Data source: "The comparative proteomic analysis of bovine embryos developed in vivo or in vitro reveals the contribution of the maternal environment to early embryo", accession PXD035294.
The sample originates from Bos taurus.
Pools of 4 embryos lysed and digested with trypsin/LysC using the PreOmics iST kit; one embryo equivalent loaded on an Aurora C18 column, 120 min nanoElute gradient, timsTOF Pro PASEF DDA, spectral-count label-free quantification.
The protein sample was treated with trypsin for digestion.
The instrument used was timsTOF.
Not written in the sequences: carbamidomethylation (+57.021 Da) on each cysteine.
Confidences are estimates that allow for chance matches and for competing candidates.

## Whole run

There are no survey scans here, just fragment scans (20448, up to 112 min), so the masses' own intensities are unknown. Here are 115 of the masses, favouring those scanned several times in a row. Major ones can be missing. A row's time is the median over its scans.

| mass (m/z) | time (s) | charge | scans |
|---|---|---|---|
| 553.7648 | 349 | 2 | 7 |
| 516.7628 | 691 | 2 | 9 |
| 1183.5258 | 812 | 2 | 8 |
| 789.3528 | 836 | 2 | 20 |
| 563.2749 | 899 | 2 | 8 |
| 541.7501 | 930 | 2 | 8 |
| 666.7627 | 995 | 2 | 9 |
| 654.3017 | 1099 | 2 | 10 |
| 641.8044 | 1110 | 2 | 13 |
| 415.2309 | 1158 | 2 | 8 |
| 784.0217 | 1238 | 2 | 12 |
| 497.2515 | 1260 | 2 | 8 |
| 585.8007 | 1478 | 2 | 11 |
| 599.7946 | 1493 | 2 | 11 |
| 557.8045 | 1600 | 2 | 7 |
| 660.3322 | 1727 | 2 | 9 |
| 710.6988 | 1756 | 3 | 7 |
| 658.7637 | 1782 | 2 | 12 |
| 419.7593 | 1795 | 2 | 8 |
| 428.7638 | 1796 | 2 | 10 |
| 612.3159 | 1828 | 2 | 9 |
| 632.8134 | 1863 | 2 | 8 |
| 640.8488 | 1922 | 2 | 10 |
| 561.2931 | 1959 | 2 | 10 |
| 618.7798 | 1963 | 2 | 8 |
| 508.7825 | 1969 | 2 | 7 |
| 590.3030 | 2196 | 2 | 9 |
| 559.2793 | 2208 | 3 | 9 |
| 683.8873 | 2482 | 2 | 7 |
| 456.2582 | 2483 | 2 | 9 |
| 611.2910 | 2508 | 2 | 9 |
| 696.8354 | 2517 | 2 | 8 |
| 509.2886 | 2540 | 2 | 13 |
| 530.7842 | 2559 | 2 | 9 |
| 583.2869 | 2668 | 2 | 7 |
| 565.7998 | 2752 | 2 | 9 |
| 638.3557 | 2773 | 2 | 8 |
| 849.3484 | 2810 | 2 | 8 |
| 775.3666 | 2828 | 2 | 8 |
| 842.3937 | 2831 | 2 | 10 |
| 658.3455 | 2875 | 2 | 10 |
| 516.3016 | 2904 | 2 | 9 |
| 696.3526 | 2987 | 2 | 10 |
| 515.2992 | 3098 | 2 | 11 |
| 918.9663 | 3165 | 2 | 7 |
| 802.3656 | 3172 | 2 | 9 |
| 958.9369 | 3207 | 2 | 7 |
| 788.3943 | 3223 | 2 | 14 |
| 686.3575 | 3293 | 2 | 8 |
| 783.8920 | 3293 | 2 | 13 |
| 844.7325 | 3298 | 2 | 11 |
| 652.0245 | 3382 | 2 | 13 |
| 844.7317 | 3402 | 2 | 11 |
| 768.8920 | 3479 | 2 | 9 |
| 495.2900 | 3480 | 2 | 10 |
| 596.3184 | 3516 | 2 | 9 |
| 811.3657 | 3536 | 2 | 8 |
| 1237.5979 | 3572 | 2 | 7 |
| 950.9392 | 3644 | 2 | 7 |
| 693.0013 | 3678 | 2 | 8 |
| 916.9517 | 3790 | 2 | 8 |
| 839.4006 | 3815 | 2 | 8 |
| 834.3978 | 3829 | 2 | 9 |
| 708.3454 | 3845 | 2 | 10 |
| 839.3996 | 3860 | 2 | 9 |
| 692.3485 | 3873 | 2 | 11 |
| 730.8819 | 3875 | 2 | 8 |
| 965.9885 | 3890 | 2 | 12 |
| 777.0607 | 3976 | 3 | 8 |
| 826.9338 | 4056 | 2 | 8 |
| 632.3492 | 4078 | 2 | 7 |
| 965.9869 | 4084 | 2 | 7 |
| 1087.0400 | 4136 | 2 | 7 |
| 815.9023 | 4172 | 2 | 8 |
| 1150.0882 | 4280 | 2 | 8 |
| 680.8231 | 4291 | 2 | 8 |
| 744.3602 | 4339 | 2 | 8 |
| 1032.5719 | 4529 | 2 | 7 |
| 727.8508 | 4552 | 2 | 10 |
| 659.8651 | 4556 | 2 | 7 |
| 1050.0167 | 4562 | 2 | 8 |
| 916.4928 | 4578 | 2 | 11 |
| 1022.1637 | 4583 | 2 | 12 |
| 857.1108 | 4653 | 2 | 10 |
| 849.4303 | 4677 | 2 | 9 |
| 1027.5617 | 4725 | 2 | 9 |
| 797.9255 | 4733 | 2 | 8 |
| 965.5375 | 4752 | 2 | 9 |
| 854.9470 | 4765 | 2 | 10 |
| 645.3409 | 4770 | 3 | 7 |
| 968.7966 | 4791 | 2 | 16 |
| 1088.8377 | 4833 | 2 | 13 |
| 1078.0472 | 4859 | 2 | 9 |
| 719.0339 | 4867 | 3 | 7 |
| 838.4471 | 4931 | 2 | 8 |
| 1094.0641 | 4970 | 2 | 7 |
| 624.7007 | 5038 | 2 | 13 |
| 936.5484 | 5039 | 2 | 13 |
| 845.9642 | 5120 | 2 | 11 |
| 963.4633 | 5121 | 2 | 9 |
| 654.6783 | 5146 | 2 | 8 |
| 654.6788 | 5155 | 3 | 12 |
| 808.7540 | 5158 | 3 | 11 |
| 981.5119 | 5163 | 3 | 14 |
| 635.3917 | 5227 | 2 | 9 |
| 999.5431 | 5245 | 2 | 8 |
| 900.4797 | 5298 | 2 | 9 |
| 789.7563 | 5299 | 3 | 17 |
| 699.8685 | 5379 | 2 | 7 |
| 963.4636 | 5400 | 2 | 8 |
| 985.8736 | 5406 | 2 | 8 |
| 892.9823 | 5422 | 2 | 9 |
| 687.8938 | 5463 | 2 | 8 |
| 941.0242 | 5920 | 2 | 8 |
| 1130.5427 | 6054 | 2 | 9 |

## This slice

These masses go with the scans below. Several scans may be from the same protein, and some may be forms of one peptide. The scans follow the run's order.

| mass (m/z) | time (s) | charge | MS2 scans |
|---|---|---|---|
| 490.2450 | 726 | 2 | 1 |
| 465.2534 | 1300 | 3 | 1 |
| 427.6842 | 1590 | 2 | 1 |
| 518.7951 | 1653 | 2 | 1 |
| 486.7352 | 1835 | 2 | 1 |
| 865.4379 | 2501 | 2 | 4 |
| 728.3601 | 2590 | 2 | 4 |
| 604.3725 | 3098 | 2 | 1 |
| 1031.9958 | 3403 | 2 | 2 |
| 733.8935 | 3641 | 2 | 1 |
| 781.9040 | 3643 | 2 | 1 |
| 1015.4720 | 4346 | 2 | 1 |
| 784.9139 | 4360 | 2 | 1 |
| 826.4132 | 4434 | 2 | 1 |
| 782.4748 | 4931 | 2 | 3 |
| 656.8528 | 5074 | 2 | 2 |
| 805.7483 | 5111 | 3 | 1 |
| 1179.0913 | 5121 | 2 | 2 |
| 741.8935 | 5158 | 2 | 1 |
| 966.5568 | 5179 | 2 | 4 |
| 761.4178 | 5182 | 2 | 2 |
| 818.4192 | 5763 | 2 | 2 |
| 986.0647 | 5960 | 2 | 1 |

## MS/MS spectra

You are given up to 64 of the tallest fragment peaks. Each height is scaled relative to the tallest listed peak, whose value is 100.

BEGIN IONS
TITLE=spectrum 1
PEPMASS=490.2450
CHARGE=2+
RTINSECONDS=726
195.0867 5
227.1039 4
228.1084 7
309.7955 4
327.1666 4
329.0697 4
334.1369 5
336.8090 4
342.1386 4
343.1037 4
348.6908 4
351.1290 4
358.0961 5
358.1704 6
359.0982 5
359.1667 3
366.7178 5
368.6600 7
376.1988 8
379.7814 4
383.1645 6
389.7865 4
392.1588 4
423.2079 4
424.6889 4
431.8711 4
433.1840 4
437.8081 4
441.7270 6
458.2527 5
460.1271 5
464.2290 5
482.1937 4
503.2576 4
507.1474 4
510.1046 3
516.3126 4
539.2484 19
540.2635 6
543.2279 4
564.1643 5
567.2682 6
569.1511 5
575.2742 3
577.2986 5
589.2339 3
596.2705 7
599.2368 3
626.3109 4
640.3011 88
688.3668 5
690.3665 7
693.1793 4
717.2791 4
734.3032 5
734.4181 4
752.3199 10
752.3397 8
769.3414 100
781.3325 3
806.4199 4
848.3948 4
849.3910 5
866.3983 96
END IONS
Assignments:
- y3 +SNR, 376.1988
- y4 +Y, 539.2484
- y5 +T, 640.3011
- y6 +E, 769.3414
- y7 +P, 866.3983
- y3-NH3, 359.1667
- y6-NH3, 752.3199
- y7-H2O, 848.3948
- y7-H2O(2+), 424.6889
Rank 1: LPETYSNR
Match probability: 99%
Close rivals: none in contention

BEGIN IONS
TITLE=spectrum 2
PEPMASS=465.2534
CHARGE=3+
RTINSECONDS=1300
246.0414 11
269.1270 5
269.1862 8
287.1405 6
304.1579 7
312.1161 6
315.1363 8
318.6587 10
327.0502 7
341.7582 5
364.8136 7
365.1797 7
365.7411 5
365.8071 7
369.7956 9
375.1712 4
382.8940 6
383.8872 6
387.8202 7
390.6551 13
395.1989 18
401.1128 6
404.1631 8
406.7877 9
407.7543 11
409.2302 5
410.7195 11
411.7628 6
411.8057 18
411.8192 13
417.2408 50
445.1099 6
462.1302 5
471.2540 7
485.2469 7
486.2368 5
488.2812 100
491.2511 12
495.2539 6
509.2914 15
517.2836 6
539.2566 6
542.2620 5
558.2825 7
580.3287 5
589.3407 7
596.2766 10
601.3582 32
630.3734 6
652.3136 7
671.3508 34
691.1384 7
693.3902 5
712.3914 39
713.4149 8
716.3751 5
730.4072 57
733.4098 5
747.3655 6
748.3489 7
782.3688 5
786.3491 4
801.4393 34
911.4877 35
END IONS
Assignments: none made
Rank 1: unidentified

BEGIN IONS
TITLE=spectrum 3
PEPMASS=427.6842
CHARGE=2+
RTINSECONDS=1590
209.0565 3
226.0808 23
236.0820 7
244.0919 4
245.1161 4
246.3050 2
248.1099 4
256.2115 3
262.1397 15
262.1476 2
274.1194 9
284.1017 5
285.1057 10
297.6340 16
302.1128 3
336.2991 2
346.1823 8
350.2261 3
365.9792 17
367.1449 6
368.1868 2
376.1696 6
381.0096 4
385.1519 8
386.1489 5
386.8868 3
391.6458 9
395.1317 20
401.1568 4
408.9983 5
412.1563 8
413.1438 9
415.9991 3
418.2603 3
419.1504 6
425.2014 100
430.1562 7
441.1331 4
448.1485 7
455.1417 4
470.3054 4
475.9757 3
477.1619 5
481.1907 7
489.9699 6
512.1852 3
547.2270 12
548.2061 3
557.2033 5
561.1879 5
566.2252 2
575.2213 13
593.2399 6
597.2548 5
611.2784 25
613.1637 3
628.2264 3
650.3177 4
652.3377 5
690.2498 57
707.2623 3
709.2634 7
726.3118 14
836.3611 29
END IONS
Assignments:
- y2 +SR, 262.1476
- y5 +AYD, 611.2784
- y6 +D, 726.3118
- b2 +QD, 244.0919
- y5-NH3(2+), 297.6340
- b2-H2O, 226.0808
Rank 1: QDAYDSR
Match probability: 75%
Close rivals: none in contention

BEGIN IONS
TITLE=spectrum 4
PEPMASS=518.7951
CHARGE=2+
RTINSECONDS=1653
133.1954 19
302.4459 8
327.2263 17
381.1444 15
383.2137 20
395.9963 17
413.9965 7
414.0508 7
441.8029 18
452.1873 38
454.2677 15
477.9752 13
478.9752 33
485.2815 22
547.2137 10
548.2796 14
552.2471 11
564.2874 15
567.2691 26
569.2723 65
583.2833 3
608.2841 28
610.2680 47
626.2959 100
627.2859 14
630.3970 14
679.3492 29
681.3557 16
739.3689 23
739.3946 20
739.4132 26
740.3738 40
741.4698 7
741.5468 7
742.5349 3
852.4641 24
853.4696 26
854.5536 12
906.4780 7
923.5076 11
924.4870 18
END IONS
Assignments:
- y3 +AHR, 383.2137
- y5 +DA, 569.2723
- y6 +G, 626.2959
- y7 +I, 739.3946
- y8 +L, 852.4641
- y9 +A, 923.5076
- y5-NH3, 552.2471
- y6-H2O, 608.2841
- y9-NH3, 906.4780
- y8 iso1, 853.4696
Rank 1: LALIGDAAHR
Match probability: 99%
Close rivals: none in contention

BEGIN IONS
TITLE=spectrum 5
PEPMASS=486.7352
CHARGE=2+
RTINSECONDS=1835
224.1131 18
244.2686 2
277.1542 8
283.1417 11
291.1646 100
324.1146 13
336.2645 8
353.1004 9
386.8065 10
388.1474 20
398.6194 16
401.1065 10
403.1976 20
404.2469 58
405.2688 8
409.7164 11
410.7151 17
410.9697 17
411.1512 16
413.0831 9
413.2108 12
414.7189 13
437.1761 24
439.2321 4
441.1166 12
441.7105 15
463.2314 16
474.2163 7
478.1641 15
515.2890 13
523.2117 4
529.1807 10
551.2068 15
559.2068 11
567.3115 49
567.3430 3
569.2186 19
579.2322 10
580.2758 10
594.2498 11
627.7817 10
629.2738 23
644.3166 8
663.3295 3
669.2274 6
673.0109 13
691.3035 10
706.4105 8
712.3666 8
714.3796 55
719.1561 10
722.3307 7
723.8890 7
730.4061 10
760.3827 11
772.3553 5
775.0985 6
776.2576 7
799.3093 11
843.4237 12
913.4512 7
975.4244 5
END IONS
Assignments:
- y3 +GSK, 291.1646
- y4 +I, 404.2469
- y5 +Y, 567.3115
- y6 +F, 714.3796
- y7 +E, 843.4237
- b4, 569.2186
- y7-H2O(2+), 413.2108
- b3-H2O, 388.1474
- b4-H2O, 551.2068
Rank 1: EEFYIGSK
Match probability: 99%
Close rivals: none in contention

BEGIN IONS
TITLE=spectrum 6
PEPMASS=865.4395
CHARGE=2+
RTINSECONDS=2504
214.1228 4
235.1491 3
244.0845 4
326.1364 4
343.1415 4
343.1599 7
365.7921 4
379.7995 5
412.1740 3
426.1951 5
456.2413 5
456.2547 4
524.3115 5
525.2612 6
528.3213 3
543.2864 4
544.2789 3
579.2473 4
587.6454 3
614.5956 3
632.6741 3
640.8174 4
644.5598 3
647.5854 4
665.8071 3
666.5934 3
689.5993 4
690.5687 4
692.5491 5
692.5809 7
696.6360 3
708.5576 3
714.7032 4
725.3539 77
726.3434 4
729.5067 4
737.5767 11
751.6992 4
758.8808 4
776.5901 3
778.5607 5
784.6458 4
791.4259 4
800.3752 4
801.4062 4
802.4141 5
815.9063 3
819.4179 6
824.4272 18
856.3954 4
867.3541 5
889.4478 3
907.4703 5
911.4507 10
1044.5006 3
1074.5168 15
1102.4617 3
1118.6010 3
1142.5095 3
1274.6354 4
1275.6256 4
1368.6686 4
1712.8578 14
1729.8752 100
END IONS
Assignments:
- y6, 725.3539
- y7 +V, 824.4272
- y8 +S, 911.4507
- y9 +Y, 1074.5168
- y11 +SL, 1274.6354
- y13(2+) +EL, 758.8808
- y14(2+) +N, 815.9063
- b2 +VN, 214.1228
- b3 +E, 343.1599
- b4 +L, 456.2413
- b5 +S, 543.2864
- b7 +LY, 819.4179
- b12, 1368.6686
- b3-NH3, 326.1364
- b5-H2O, 525.2612
- b7-H2O, 801.4062
- a7, 791.4259
- precursor, 1729.8752
- int. PEHQS, 579.2473
Rank 1: VNELSLYSVPEHQSK
Match probability: 99%
Close rivals: none in contention

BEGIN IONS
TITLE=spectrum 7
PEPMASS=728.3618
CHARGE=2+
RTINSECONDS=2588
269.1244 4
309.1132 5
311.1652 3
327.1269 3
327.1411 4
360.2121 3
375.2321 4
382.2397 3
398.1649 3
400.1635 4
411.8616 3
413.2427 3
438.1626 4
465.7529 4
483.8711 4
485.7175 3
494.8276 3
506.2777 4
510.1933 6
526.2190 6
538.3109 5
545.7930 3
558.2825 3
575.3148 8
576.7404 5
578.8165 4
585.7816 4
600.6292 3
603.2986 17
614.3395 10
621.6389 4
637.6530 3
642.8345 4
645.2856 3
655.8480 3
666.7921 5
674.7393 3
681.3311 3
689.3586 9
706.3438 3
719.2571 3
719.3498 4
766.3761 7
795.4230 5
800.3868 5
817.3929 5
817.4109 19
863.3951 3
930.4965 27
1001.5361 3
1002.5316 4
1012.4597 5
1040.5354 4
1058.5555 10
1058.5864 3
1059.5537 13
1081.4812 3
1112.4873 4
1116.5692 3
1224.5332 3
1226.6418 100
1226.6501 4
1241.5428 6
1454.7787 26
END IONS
Assignments:
- y3 +SLR, 375.2321
- y5 +AE, 575.3148
- y6 +N, 689.3586
- y7 +Q, 817.4109
- y8 +I, 930.4965
- y8(2+), 465.7529
- y9 +A, 1001.5361
- y10 +G, 1058.5555
- y12 +PA, 1226.6501
- b3 +NDP, 327.1269
- b4 +A, 398.1649
- b6 +GA, 526.2190
- b11, 1081.4812
- y5-NH3, 558.2825
- y7-NH3, 800.3868
- y10-H2O, 1040.5354
- b3-H2O, 309.1132
- b5-NH3, 438.1626
- b9-H2O, 863.3951
- precursor-H2O(2+), 719.3498
- y9 iso1, 1002.5316
- y10 iso1, 1059.5537
Rank 1: NDPAGAIQNAESLR
Match probability: 99%
Close rivals: none in contention

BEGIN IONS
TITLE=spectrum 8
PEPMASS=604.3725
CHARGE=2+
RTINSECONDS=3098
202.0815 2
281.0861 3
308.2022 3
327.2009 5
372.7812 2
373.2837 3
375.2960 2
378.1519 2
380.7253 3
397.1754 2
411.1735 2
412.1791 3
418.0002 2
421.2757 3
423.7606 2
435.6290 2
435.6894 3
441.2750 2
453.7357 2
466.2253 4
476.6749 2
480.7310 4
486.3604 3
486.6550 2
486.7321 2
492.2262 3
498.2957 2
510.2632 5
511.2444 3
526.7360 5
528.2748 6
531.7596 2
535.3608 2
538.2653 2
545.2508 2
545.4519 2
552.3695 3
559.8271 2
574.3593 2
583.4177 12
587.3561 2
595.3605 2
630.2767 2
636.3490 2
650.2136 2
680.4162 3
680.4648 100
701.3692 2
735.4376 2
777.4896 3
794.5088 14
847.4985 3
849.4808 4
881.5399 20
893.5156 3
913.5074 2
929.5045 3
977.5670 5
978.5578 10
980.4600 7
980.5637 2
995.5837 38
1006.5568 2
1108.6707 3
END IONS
Assignments:
- y3 +IIK, 373.2837
- y4 +L, 486.3604
- y5 +P, 583.4177
- y6 +P, 680.4648
- y7 +N, 794.5088
- y8 +S, 881.5399
- y8(2+), 441.2750
- y9 +N, 995.5837
- y9(2+), 498.2957
- y10 +L, 1108.6707
- b3 +VLN, 327.2009
- b5 +SN, 528.2748
- y7-NH3, 777.4896
- y9-H2O, 977.5670
- y9-NH3, 978.5578
- b5-H2O, 510.2632
- b5-NH3, 511.2444
- precursor-H2O(2+), 595.3605
- int. NS, 202.0815
- int. PPLI, 421.2757
Rank 1: VLNSNPPLIIK
Match probability: 99%
Close rivals: none in contention

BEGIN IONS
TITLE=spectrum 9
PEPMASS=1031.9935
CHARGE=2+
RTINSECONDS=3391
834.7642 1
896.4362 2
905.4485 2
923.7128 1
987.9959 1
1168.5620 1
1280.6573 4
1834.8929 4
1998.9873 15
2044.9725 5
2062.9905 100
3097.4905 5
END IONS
Assignments:
- y9, 905.4485
- y12 +IYV, 1280.6573
- y18, 1834.8929
- b9, 896.4362
- precursor, 2062.9905
Rank 1: LDAAM[Oxidation]AGHIYVSGSAPSFPR
Match probability: 60%
Close rivals: none in contention

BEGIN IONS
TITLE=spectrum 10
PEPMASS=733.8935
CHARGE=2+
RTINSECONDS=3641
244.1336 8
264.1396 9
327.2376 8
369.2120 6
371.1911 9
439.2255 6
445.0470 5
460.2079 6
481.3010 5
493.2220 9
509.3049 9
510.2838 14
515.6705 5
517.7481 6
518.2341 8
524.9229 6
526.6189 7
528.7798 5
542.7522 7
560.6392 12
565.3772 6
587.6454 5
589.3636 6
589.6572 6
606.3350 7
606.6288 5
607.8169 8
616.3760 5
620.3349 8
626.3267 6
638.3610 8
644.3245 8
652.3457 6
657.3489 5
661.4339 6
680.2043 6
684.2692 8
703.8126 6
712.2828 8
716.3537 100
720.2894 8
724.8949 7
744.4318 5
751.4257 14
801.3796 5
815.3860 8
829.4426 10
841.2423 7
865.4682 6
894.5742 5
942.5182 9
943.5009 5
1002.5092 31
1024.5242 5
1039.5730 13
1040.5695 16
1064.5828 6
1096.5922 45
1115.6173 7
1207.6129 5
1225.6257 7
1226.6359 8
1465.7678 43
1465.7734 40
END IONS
Assignments:
- y6, 716.3537
- y7 +L, 829.4426
- y8 +L, 942.5182
- y9 +P, 1039.5730
- y10 +G, 1096.5922
- y11 +E, 1225.6257
- b4, 371.1911
- b7 +GPL, 638.3610
- b8 +L, 751.4257
- b11 +PSE, 1064.5828
- y11-H2O, 1207.6129
- b7-H2O, 620.3349
- precursor-H2O(2+), 724.8949
- y9 iso1, 1040.5695
- y11 iso1, 1226.6359
Rank 1: AGIEGPLLPSEVER
Match probability: 99%
Close rivals: none in contention

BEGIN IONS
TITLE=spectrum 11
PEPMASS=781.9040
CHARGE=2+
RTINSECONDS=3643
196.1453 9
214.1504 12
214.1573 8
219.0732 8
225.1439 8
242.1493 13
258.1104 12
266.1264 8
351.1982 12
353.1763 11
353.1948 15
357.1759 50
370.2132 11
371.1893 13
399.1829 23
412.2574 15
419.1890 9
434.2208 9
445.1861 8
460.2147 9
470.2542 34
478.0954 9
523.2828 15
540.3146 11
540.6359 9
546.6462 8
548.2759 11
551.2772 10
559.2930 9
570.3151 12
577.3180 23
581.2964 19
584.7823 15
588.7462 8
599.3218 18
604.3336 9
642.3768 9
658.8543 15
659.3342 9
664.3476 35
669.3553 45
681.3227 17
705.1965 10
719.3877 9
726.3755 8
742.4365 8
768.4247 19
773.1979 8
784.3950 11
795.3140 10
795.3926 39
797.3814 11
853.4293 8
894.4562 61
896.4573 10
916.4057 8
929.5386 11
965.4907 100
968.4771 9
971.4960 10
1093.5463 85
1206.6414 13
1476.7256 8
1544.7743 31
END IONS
Assignments:
- y5, 577.3180
- y6 +S, 664.3476
- y7 +M, 795.3926
- y8 +V, 894.4562
- y9 +A, 965.4907
- y10 +Q, 1093.5463
- y11 +L, 1206.6414
- b3 +VEQ, 357.1759
- b4 +L, 470.2542
- b6 +QA, 669.3553
- b7 +V, 768.4247
- y12-H2O(2+), 658.8543
- y12-NH3(2+), 659.3342
- b5-NH3, 581.2964
- b9-H2O, 968.4771
- int. QL, 242.1493
- int. EQL, 371.1893
- int. LQAV, 412.2574
Rank 1: VEQLQAVMSSTLEK
Match probability: 99%
Close rivals: none in contention

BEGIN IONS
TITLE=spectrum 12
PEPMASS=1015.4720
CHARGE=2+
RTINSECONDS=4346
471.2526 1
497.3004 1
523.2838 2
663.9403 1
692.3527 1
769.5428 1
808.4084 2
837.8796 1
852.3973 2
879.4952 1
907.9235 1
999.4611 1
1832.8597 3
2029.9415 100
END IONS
Assignments:
- y15(2+), 852.3973
- b5, 523.2838
- b8 +GEV, 808.4084
- y16-NH3(2+), 907.9235
- precursor, 2029.9415
Rank 1: TPQPVGEVYFTETFDSGR
Match probability: 60%
Close rivals: none in contention

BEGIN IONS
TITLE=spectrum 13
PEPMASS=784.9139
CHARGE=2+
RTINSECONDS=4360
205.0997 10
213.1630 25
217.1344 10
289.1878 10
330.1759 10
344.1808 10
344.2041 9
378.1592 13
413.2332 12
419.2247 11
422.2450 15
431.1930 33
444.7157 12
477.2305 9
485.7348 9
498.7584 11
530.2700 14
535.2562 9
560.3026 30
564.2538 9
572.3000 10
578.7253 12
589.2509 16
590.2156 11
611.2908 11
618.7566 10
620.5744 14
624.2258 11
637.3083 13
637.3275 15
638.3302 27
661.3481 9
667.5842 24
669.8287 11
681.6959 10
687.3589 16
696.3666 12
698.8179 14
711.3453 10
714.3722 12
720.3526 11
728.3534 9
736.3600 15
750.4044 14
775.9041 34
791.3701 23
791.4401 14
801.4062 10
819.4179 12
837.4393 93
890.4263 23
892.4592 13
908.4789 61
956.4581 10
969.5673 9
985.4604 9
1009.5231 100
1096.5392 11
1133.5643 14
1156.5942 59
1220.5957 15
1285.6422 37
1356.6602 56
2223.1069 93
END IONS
Assignments:
- y3 +FQK, 422.2450
- y5 +TN, 637.3275
- y6 +L, 750.4044
- y7 +S, 837.4393
- y7(2+), 419.2247
- y8 +A, 908.4789
- y9 +T, 1009.5231
- y10 +F, 1156.5942
- y11 +E, 1285.6422
- y12 +A, 1356.6602
- b2 +LV, 213.1630
- b4 +AE, 413.2332
- b5 +F, 560.3026
- b6 +T, 661.3481
- b8 +AS, 819.4179
- y12-H2O(2+), 669.8287
- b7-H2O, 714.3722
- b8-H2O, 801.4062
- precursor-H2O(2+), 775.9041
Rank 1: LVAEFTASLTNFQK
Match probability: 99%
Close rivals: none in contention

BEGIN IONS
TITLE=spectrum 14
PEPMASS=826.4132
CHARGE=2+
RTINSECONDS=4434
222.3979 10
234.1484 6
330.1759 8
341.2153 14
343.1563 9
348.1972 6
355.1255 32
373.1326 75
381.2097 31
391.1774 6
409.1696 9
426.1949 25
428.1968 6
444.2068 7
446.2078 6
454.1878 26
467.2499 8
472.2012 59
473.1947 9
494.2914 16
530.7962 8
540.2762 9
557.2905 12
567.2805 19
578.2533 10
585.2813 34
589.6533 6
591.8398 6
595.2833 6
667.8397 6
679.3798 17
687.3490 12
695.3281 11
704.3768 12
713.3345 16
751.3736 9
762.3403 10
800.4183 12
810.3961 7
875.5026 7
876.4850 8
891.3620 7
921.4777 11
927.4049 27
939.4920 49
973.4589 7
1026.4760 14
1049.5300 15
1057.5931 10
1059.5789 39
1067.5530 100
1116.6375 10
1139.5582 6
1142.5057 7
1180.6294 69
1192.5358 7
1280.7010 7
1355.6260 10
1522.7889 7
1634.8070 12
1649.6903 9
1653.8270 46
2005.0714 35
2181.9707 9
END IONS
Assignments:
- y2 +SK, 234.1484
- y3 +F, 381.2097
- y4 +I, 494.2914
- y6 +NA, 679.3798
- y8 +LM[Oxidation], 939.4920
- y9 +Q, 1067.5530
- y10 +I, 1180.6294
- y12(2+) +QV, 704.3768
- y13 +D, 1522.7889
- b3 +EDQ, 373.1326
- b4 +V, 472.2012
- b5 +I, 585.2813
- b6 +Q, 713.3345
- b8 +LM[Oxidation], 973.4589
- y8-H2O, 921.4777
- y9-H2O, 1049.5300
- y10-CH4SO, 1116.6375
- b3-H2O, 355.1255
- b4-H2O, 454.1878
- b5-H2O, 567.2805
- b6-H2O, 695.3281
- a4, 444.2068
- a5, 557.2905
- int. QVI, 341.2153
- int. DQV, 343.1563
Rank 1: EDQVIQLM[Oxidation]NAIFSK
Match probability: 99%
Close rivals: none in contention

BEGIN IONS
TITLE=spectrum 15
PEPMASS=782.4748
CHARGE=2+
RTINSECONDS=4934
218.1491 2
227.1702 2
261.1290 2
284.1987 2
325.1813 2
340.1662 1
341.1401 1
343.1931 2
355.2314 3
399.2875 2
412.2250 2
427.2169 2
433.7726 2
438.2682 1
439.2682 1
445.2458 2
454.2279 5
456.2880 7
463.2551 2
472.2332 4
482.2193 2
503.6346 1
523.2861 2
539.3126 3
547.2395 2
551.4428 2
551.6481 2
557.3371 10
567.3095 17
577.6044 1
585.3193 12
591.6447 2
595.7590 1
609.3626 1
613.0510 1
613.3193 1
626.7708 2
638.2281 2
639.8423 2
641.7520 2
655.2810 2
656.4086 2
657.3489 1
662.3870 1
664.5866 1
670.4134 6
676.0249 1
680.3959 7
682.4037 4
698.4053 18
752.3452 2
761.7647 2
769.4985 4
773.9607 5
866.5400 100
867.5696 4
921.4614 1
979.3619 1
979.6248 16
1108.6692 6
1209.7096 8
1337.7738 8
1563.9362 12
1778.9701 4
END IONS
Assignments:
- y5, 557.3371
- y6 +V, 656.4086
- y7 +I, 769.4985
- y8 +P, 866.5400
- y8(2+), 433.7726
- y9 +L, 979.6248
- y11 +TE, 1209.7096
- y13 +GA, 1337.7738
- b3 +LLG, 284.1987
- b4 +A, 355.2314
- b5 +T, 456.2880
- b6 +E, 585.3193
- b7 +L, 698.4053
- b11, 1108.6692
- y4-NH3, 439.2682
- b5-H2O, 438.2682
- b6-H2O, 567.3095
- b7-H2O, 680.3959
- a7, 670.4134
- precursor-NH3(2+), 773.9607
- precursor, 1563.9362
- int. LGAT, 343.1931
Rank 1: LLGATELPIVTPALR
Match probability: 99%
Close rivals: none in contention

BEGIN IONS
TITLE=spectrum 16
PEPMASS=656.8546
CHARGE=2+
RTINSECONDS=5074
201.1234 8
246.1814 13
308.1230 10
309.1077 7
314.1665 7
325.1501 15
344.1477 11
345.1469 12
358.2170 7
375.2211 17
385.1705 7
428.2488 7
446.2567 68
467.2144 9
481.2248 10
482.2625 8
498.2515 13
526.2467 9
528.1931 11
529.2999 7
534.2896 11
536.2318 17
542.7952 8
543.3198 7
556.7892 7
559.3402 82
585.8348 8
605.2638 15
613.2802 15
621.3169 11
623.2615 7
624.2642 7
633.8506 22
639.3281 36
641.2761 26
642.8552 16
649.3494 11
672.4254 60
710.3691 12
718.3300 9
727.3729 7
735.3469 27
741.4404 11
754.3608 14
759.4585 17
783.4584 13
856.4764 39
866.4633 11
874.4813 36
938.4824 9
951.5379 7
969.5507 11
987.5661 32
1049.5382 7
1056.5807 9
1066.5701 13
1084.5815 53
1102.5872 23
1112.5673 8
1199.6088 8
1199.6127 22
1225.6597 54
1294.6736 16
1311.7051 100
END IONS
Assignments: none made
Rank 1: unassigned

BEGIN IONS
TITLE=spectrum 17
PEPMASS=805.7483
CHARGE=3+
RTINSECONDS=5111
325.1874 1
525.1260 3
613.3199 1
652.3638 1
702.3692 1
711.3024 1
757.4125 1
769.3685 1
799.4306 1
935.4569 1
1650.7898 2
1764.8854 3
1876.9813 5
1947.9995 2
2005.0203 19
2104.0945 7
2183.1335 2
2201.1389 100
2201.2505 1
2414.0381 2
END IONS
Assignments:
- y14, 1650.7898
- y17 +AII, 1947.9995
- y18 +G, 2005.0203
- y19 +V, 2104.0945
- y20 +P, 2201.1389
- b7, 652.3638
- y20-H2O, 2183.1335
- int. PVGA, 325.1874
Rank 1: DVPVGAIICITVDKPEDVEAFK
Match probability: 90%
Close rivals: none in contention

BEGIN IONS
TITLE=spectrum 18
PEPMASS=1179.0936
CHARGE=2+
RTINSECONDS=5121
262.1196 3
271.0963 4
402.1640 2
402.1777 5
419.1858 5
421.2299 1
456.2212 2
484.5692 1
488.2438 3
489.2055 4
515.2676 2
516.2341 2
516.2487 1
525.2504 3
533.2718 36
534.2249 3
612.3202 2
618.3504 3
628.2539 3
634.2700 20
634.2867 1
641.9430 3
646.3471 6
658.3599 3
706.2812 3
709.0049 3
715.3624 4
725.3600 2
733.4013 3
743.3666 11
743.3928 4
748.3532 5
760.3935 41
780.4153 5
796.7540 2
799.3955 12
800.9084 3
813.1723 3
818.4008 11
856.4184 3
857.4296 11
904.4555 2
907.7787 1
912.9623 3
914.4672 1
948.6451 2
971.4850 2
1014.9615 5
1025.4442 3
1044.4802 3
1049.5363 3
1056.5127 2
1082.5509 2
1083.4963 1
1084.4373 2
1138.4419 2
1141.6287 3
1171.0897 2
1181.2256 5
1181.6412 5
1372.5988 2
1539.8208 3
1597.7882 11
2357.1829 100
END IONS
Assignments:
- y3 +EDR, 419.1858
- y6 +GAS, 634.2867
- y8 +AI, 818.4008
- y15, 1597.7882
- y15(2+), 799.3955
- y16(2+) +N, 856.4184
- y17(2+) +I, 912.9623
- b2 +NF, 262.1196
- b5 +SAI, 533.2718
- b6 +I, 646.3471
- b7 +N, 760.3935
- b8 +P, 857.4296
- b10 +PQ, 1082.5509
- b14, 1539.8208
- y3-NH3, 402.1640
- y9-NH3, 914.4672
- y17-NH3(2+), 904.4555
- b4-H2O, 402.1777
- b5-H2O, 515.2676
- b5-NH3, 516.2487
- b7-NH3, 743.3666
- precursor, 2357.1829
Rank 1: NFSAIINPPQACILAIGASEDR
Match probability: 90%
Close rivals: none in contention

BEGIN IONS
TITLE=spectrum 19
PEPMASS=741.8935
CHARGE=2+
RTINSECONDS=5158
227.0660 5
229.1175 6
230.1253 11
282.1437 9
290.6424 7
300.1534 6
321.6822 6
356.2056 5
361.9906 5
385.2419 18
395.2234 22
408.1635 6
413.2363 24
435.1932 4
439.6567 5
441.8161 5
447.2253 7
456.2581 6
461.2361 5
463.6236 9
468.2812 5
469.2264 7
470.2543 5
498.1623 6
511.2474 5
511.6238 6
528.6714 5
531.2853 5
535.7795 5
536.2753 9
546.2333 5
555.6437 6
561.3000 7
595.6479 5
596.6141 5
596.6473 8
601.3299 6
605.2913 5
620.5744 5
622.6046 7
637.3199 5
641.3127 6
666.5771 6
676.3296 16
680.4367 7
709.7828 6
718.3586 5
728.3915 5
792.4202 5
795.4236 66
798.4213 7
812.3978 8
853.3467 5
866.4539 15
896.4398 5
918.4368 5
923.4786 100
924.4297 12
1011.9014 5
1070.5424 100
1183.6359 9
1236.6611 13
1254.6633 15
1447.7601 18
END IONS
Assignments:
- y3 +FTK, 395.2234
- y7, 795.4236
- y8 +A, 866.4539
- y9 +G, 923.4786
- y10 +F, 1070.5424
- y10(2+), 535.7795
- y11 +I, 1183.6359
- y12 +A, 1254.6633
- b2 +EV, 229.1175
- b3 +A, 300.1534
- b4 +I, 413.2363
- y12-H2O, 1236.6611
- b3-H2O, 282.1437
- a4, 385.2419
Rank 1: EVAIFGAASELFTK
Match probability: 99%
Close rivals: none in contention

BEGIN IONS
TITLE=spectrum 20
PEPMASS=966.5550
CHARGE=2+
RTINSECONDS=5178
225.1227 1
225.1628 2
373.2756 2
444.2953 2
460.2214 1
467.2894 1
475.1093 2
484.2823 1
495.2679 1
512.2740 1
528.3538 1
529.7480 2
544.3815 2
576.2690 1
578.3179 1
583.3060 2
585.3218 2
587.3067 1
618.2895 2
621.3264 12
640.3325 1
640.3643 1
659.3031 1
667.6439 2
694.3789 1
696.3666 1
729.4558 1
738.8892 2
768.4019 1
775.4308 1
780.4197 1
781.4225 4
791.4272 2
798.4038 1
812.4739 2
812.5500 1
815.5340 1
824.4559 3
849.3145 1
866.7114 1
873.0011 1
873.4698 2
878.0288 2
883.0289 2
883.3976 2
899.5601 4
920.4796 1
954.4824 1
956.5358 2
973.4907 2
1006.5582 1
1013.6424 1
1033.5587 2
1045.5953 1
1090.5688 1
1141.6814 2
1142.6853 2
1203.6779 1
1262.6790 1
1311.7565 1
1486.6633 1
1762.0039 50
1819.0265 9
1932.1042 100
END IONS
Assignments:
- y3 +LLK, 373.2756
- y7, 729.4558
- y9 +GI, 899.5601
- y11 +EL, 1141.6814
- y17, 1762.0039
- y18 +G, 1819.0265
- b6, 621.3264
- b8 +GL, 791.4272
- b9 +E, 920.4796
- b10 +L, 1033.5587
- b11 +G, 1090.5688
- b12 +I, 1203.6779
- y16-NH3(2+), 824.4559
- y17-NH3(2+), 873.0011
- precursor, 1932.1042
- y11 iso1, 1142.6853
Rank 1: LGPPQQGLELGIGEGILLK
Match probability: 99%
Close rivals: none in contention

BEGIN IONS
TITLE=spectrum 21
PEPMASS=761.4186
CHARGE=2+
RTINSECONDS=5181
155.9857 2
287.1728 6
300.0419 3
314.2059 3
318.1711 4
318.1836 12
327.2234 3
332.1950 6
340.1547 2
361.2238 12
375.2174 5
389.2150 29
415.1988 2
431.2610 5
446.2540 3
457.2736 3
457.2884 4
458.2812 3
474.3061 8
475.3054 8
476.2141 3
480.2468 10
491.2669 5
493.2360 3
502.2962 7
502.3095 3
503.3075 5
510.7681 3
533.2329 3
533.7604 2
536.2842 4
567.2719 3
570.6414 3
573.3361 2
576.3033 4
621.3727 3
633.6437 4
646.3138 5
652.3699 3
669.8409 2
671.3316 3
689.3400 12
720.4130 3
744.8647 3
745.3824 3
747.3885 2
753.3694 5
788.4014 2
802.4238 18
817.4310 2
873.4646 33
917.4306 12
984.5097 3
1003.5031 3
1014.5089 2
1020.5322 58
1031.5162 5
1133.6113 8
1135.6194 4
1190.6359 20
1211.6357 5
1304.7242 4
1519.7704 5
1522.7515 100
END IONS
Assignments:
- y3 +VEK, 375.2174
- y4 +A, 446.2540
- y6 +NE, 689.3400
- y7 +I, 802.4238
- y8 +A, 873.4646
- y9 +F, 1020.5322
- y9(2+), 510.7681
- y10 +I, 1133.6113
- y11 +G, 1190.6359
- y12(2+) +L, 652.3699
- b3 +FAL, 332.1950
- b4 +G, 389.2150
- b5 +I, 502.2962
- b7 +FA, 720.4130
- y6-H2O, 671.3316
- y9-NH3, 1003.5031
- a4, 361.2238
- a5, 474.3061
- int. LGIF, 431.2610
Rank 1: FALGIFAINEAVEK
Match probability: 99%
Close rivals: none in contention

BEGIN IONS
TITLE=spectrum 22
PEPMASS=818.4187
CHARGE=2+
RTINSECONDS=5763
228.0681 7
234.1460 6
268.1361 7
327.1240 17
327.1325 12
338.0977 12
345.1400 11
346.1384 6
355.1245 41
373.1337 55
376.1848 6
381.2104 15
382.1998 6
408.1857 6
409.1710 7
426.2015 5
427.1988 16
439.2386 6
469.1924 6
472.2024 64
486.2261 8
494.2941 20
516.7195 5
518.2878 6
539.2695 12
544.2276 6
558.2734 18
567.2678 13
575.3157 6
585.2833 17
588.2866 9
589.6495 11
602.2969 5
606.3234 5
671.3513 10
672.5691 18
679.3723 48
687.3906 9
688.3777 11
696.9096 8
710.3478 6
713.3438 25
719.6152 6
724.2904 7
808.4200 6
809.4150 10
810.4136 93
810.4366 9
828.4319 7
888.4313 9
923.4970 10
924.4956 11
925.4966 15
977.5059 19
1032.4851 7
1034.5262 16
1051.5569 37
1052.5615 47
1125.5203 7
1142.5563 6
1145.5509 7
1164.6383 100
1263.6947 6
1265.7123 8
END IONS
Relative to scan 14, this peptide measures about 15.99 Da lighter. Shared peaks include that scan's b3, b4, b5, b6, y2, y3, y4 and y6. Moved by the same mass: that scan's y8 to 923.4970, y9 to 1051.5569, y10 to 1164.6383.
Assignments:
- y2 +SK, 234.1460
- y3 +F, 381.2104
- y4 +I, 494.2941
- y6 +NA, 679.3723
- y7 +M, 810.4136
- y8 +L, 923.4970
- y9 +Q, 1051.5569
- y10 +I, 1164.6383
- y11 +V, 1263.6947
- b3 +EDQ, 373.1337
- b4 +V, 472.2024
- b5 +I, 585.2833
- b6 +Q, 713.3438
- b10, 1142.5563
- y9-NH3, 1034.5262
- b3-H2O, 355.1245
- b5-H2O, 567.2678
- b7-H2O, 808.4200
- b10-NH3, 1125.5203
- a3, 345.1400
- precursor-H2O(2+), 809.4150
- y8 iso1, 924.4956
- y9 iso1, 1052.5615
Rank 1: EDQVIQLMNAIFSK
Match probability: 99%
Close rivals: none in contention

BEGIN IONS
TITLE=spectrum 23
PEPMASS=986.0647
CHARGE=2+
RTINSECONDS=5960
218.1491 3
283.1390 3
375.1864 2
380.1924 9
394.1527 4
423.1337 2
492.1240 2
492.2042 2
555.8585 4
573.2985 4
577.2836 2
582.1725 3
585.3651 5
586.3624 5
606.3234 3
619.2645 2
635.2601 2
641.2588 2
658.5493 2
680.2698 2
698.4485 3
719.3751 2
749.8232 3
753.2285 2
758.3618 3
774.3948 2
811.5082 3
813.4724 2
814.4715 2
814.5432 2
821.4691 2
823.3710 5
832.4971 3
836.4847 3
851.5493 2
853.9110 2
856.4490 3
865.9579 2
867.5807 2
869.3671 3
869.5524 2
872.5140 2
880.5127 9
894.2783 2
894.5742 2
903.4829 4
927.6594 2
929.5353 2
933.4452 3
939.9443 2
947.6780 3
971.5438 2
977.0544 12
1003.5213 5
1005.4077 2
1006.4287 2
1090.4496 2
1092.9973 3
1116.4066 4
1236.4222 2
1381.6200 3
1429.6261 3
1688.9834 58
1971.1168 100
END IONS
Assignments:
- y5, 585.3651
- y6 +L, 698.4485
- y15, 1688.9834
- y16(2+) +A, 880.5127
- b3 +NPA, 283.1390
- b4 +P, 380.1924
- b7 +PLE, 719.3751
- b9 +AI, 903.4829
- y15-NH3(2+), 836.4847
- b6-NH3, 573.2985
- precursor-H2O(2+), 977.0544
- precursor, 1971.1168
Rank 1: NPAPPLEAIEQILPTLVR
Match probability: 90%
Close rivals: none in contention

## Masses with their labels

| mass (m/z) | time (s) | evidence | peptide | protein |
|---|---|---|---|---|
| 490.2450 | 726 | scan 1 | LPETYSNR | COQ6 |
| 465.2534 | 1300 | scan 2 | unassigned | - |
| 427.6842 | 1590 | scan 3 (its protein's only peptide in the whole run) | QDAYDSR (uncertain) | Man3, if the peptide is right (rests on one peptide) |
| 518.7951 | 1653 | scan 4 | LALIGDAAHR | COQ6 |
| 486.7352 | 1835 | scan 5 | EEFYIGSK | ferroxidase (A0A3Q1NJB1) |
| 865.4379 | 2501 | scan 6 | VNELSLYSVPEHQSK | APOO |
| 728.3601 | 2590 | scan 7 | NDPAGAIQNAESLR | BCS1L |
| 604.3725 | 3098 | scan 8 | VLNSNPPLIIK | NDC1 |
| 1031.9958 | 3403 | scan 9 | LDAAM[Oxidation]AGHIYVSGSAPSFPR (uncertain) | VTN, if the peptide is right |
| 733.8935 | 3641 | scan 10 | AGIEGPLLPSEVER | SON |
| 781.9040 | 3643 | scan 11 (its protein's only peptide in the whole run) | VEQLQAVMSSTLEK | WDR18 (rests on one peptide) |
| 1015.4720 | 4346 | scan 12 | TPQPVGEVYFTETFDSGR (uncertain) | CLGN, if the peptide is right |
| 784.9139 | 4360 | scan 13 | LVAEFTASLTNFQK | STX7 |
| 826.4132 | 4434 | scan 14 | EDQVIQLM[Oxidation]NAIFSK | RPN2 |
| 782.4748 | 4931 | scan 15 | LLGATELPIVTPALR | KPNA2 |
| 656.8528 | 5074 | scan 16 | unassigned | - |
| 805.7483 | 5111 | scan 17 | DVPVGAIICITVDKPEDVEAFK | DLAT |
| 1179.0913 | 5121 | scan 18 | NFSAIINPPQACILAIGASEDR | DLAT |
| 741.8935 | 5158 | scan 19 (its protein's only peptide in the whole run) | EVAIFGAASELFTK | HMGCL (rests on one peptide) |
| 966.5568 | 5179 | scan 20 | LGPPQQGLELGIGEGILLK | LIG1 |
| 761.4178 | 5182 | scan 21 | FALGIFAINEAVEK | IQGAP1 |
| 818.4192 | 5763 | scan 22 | EDQVIQLMNAIFSK | RPN2 |
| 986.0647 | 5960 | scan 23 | NPAPPLEAIEQILPTLVR | KPNA2 |

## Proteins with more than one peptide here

- Scans 1 and 4: 2 peptides of Ubiquinone biosynthesis monooxygenase COQ6, mitochondrial (COQ6, Q2KIL4). These scans cover residues 80-87 and 362-371 of its 469 residues.
- Scans 15 and 23: 2 peptides of Importin subunit alpha (KPNA2, Q3SYV6). These scans cover residues 241-258 and 301-315 of its 529 residues.
- Scans 17 and 18: 2 peptides of Dihydrolipoyllysine-residue acetyltransferase component of pyruvate dehydrogenase complex (DLAT, P11180). These scans cover residues 156-177 and 575-596 of its 647 residues.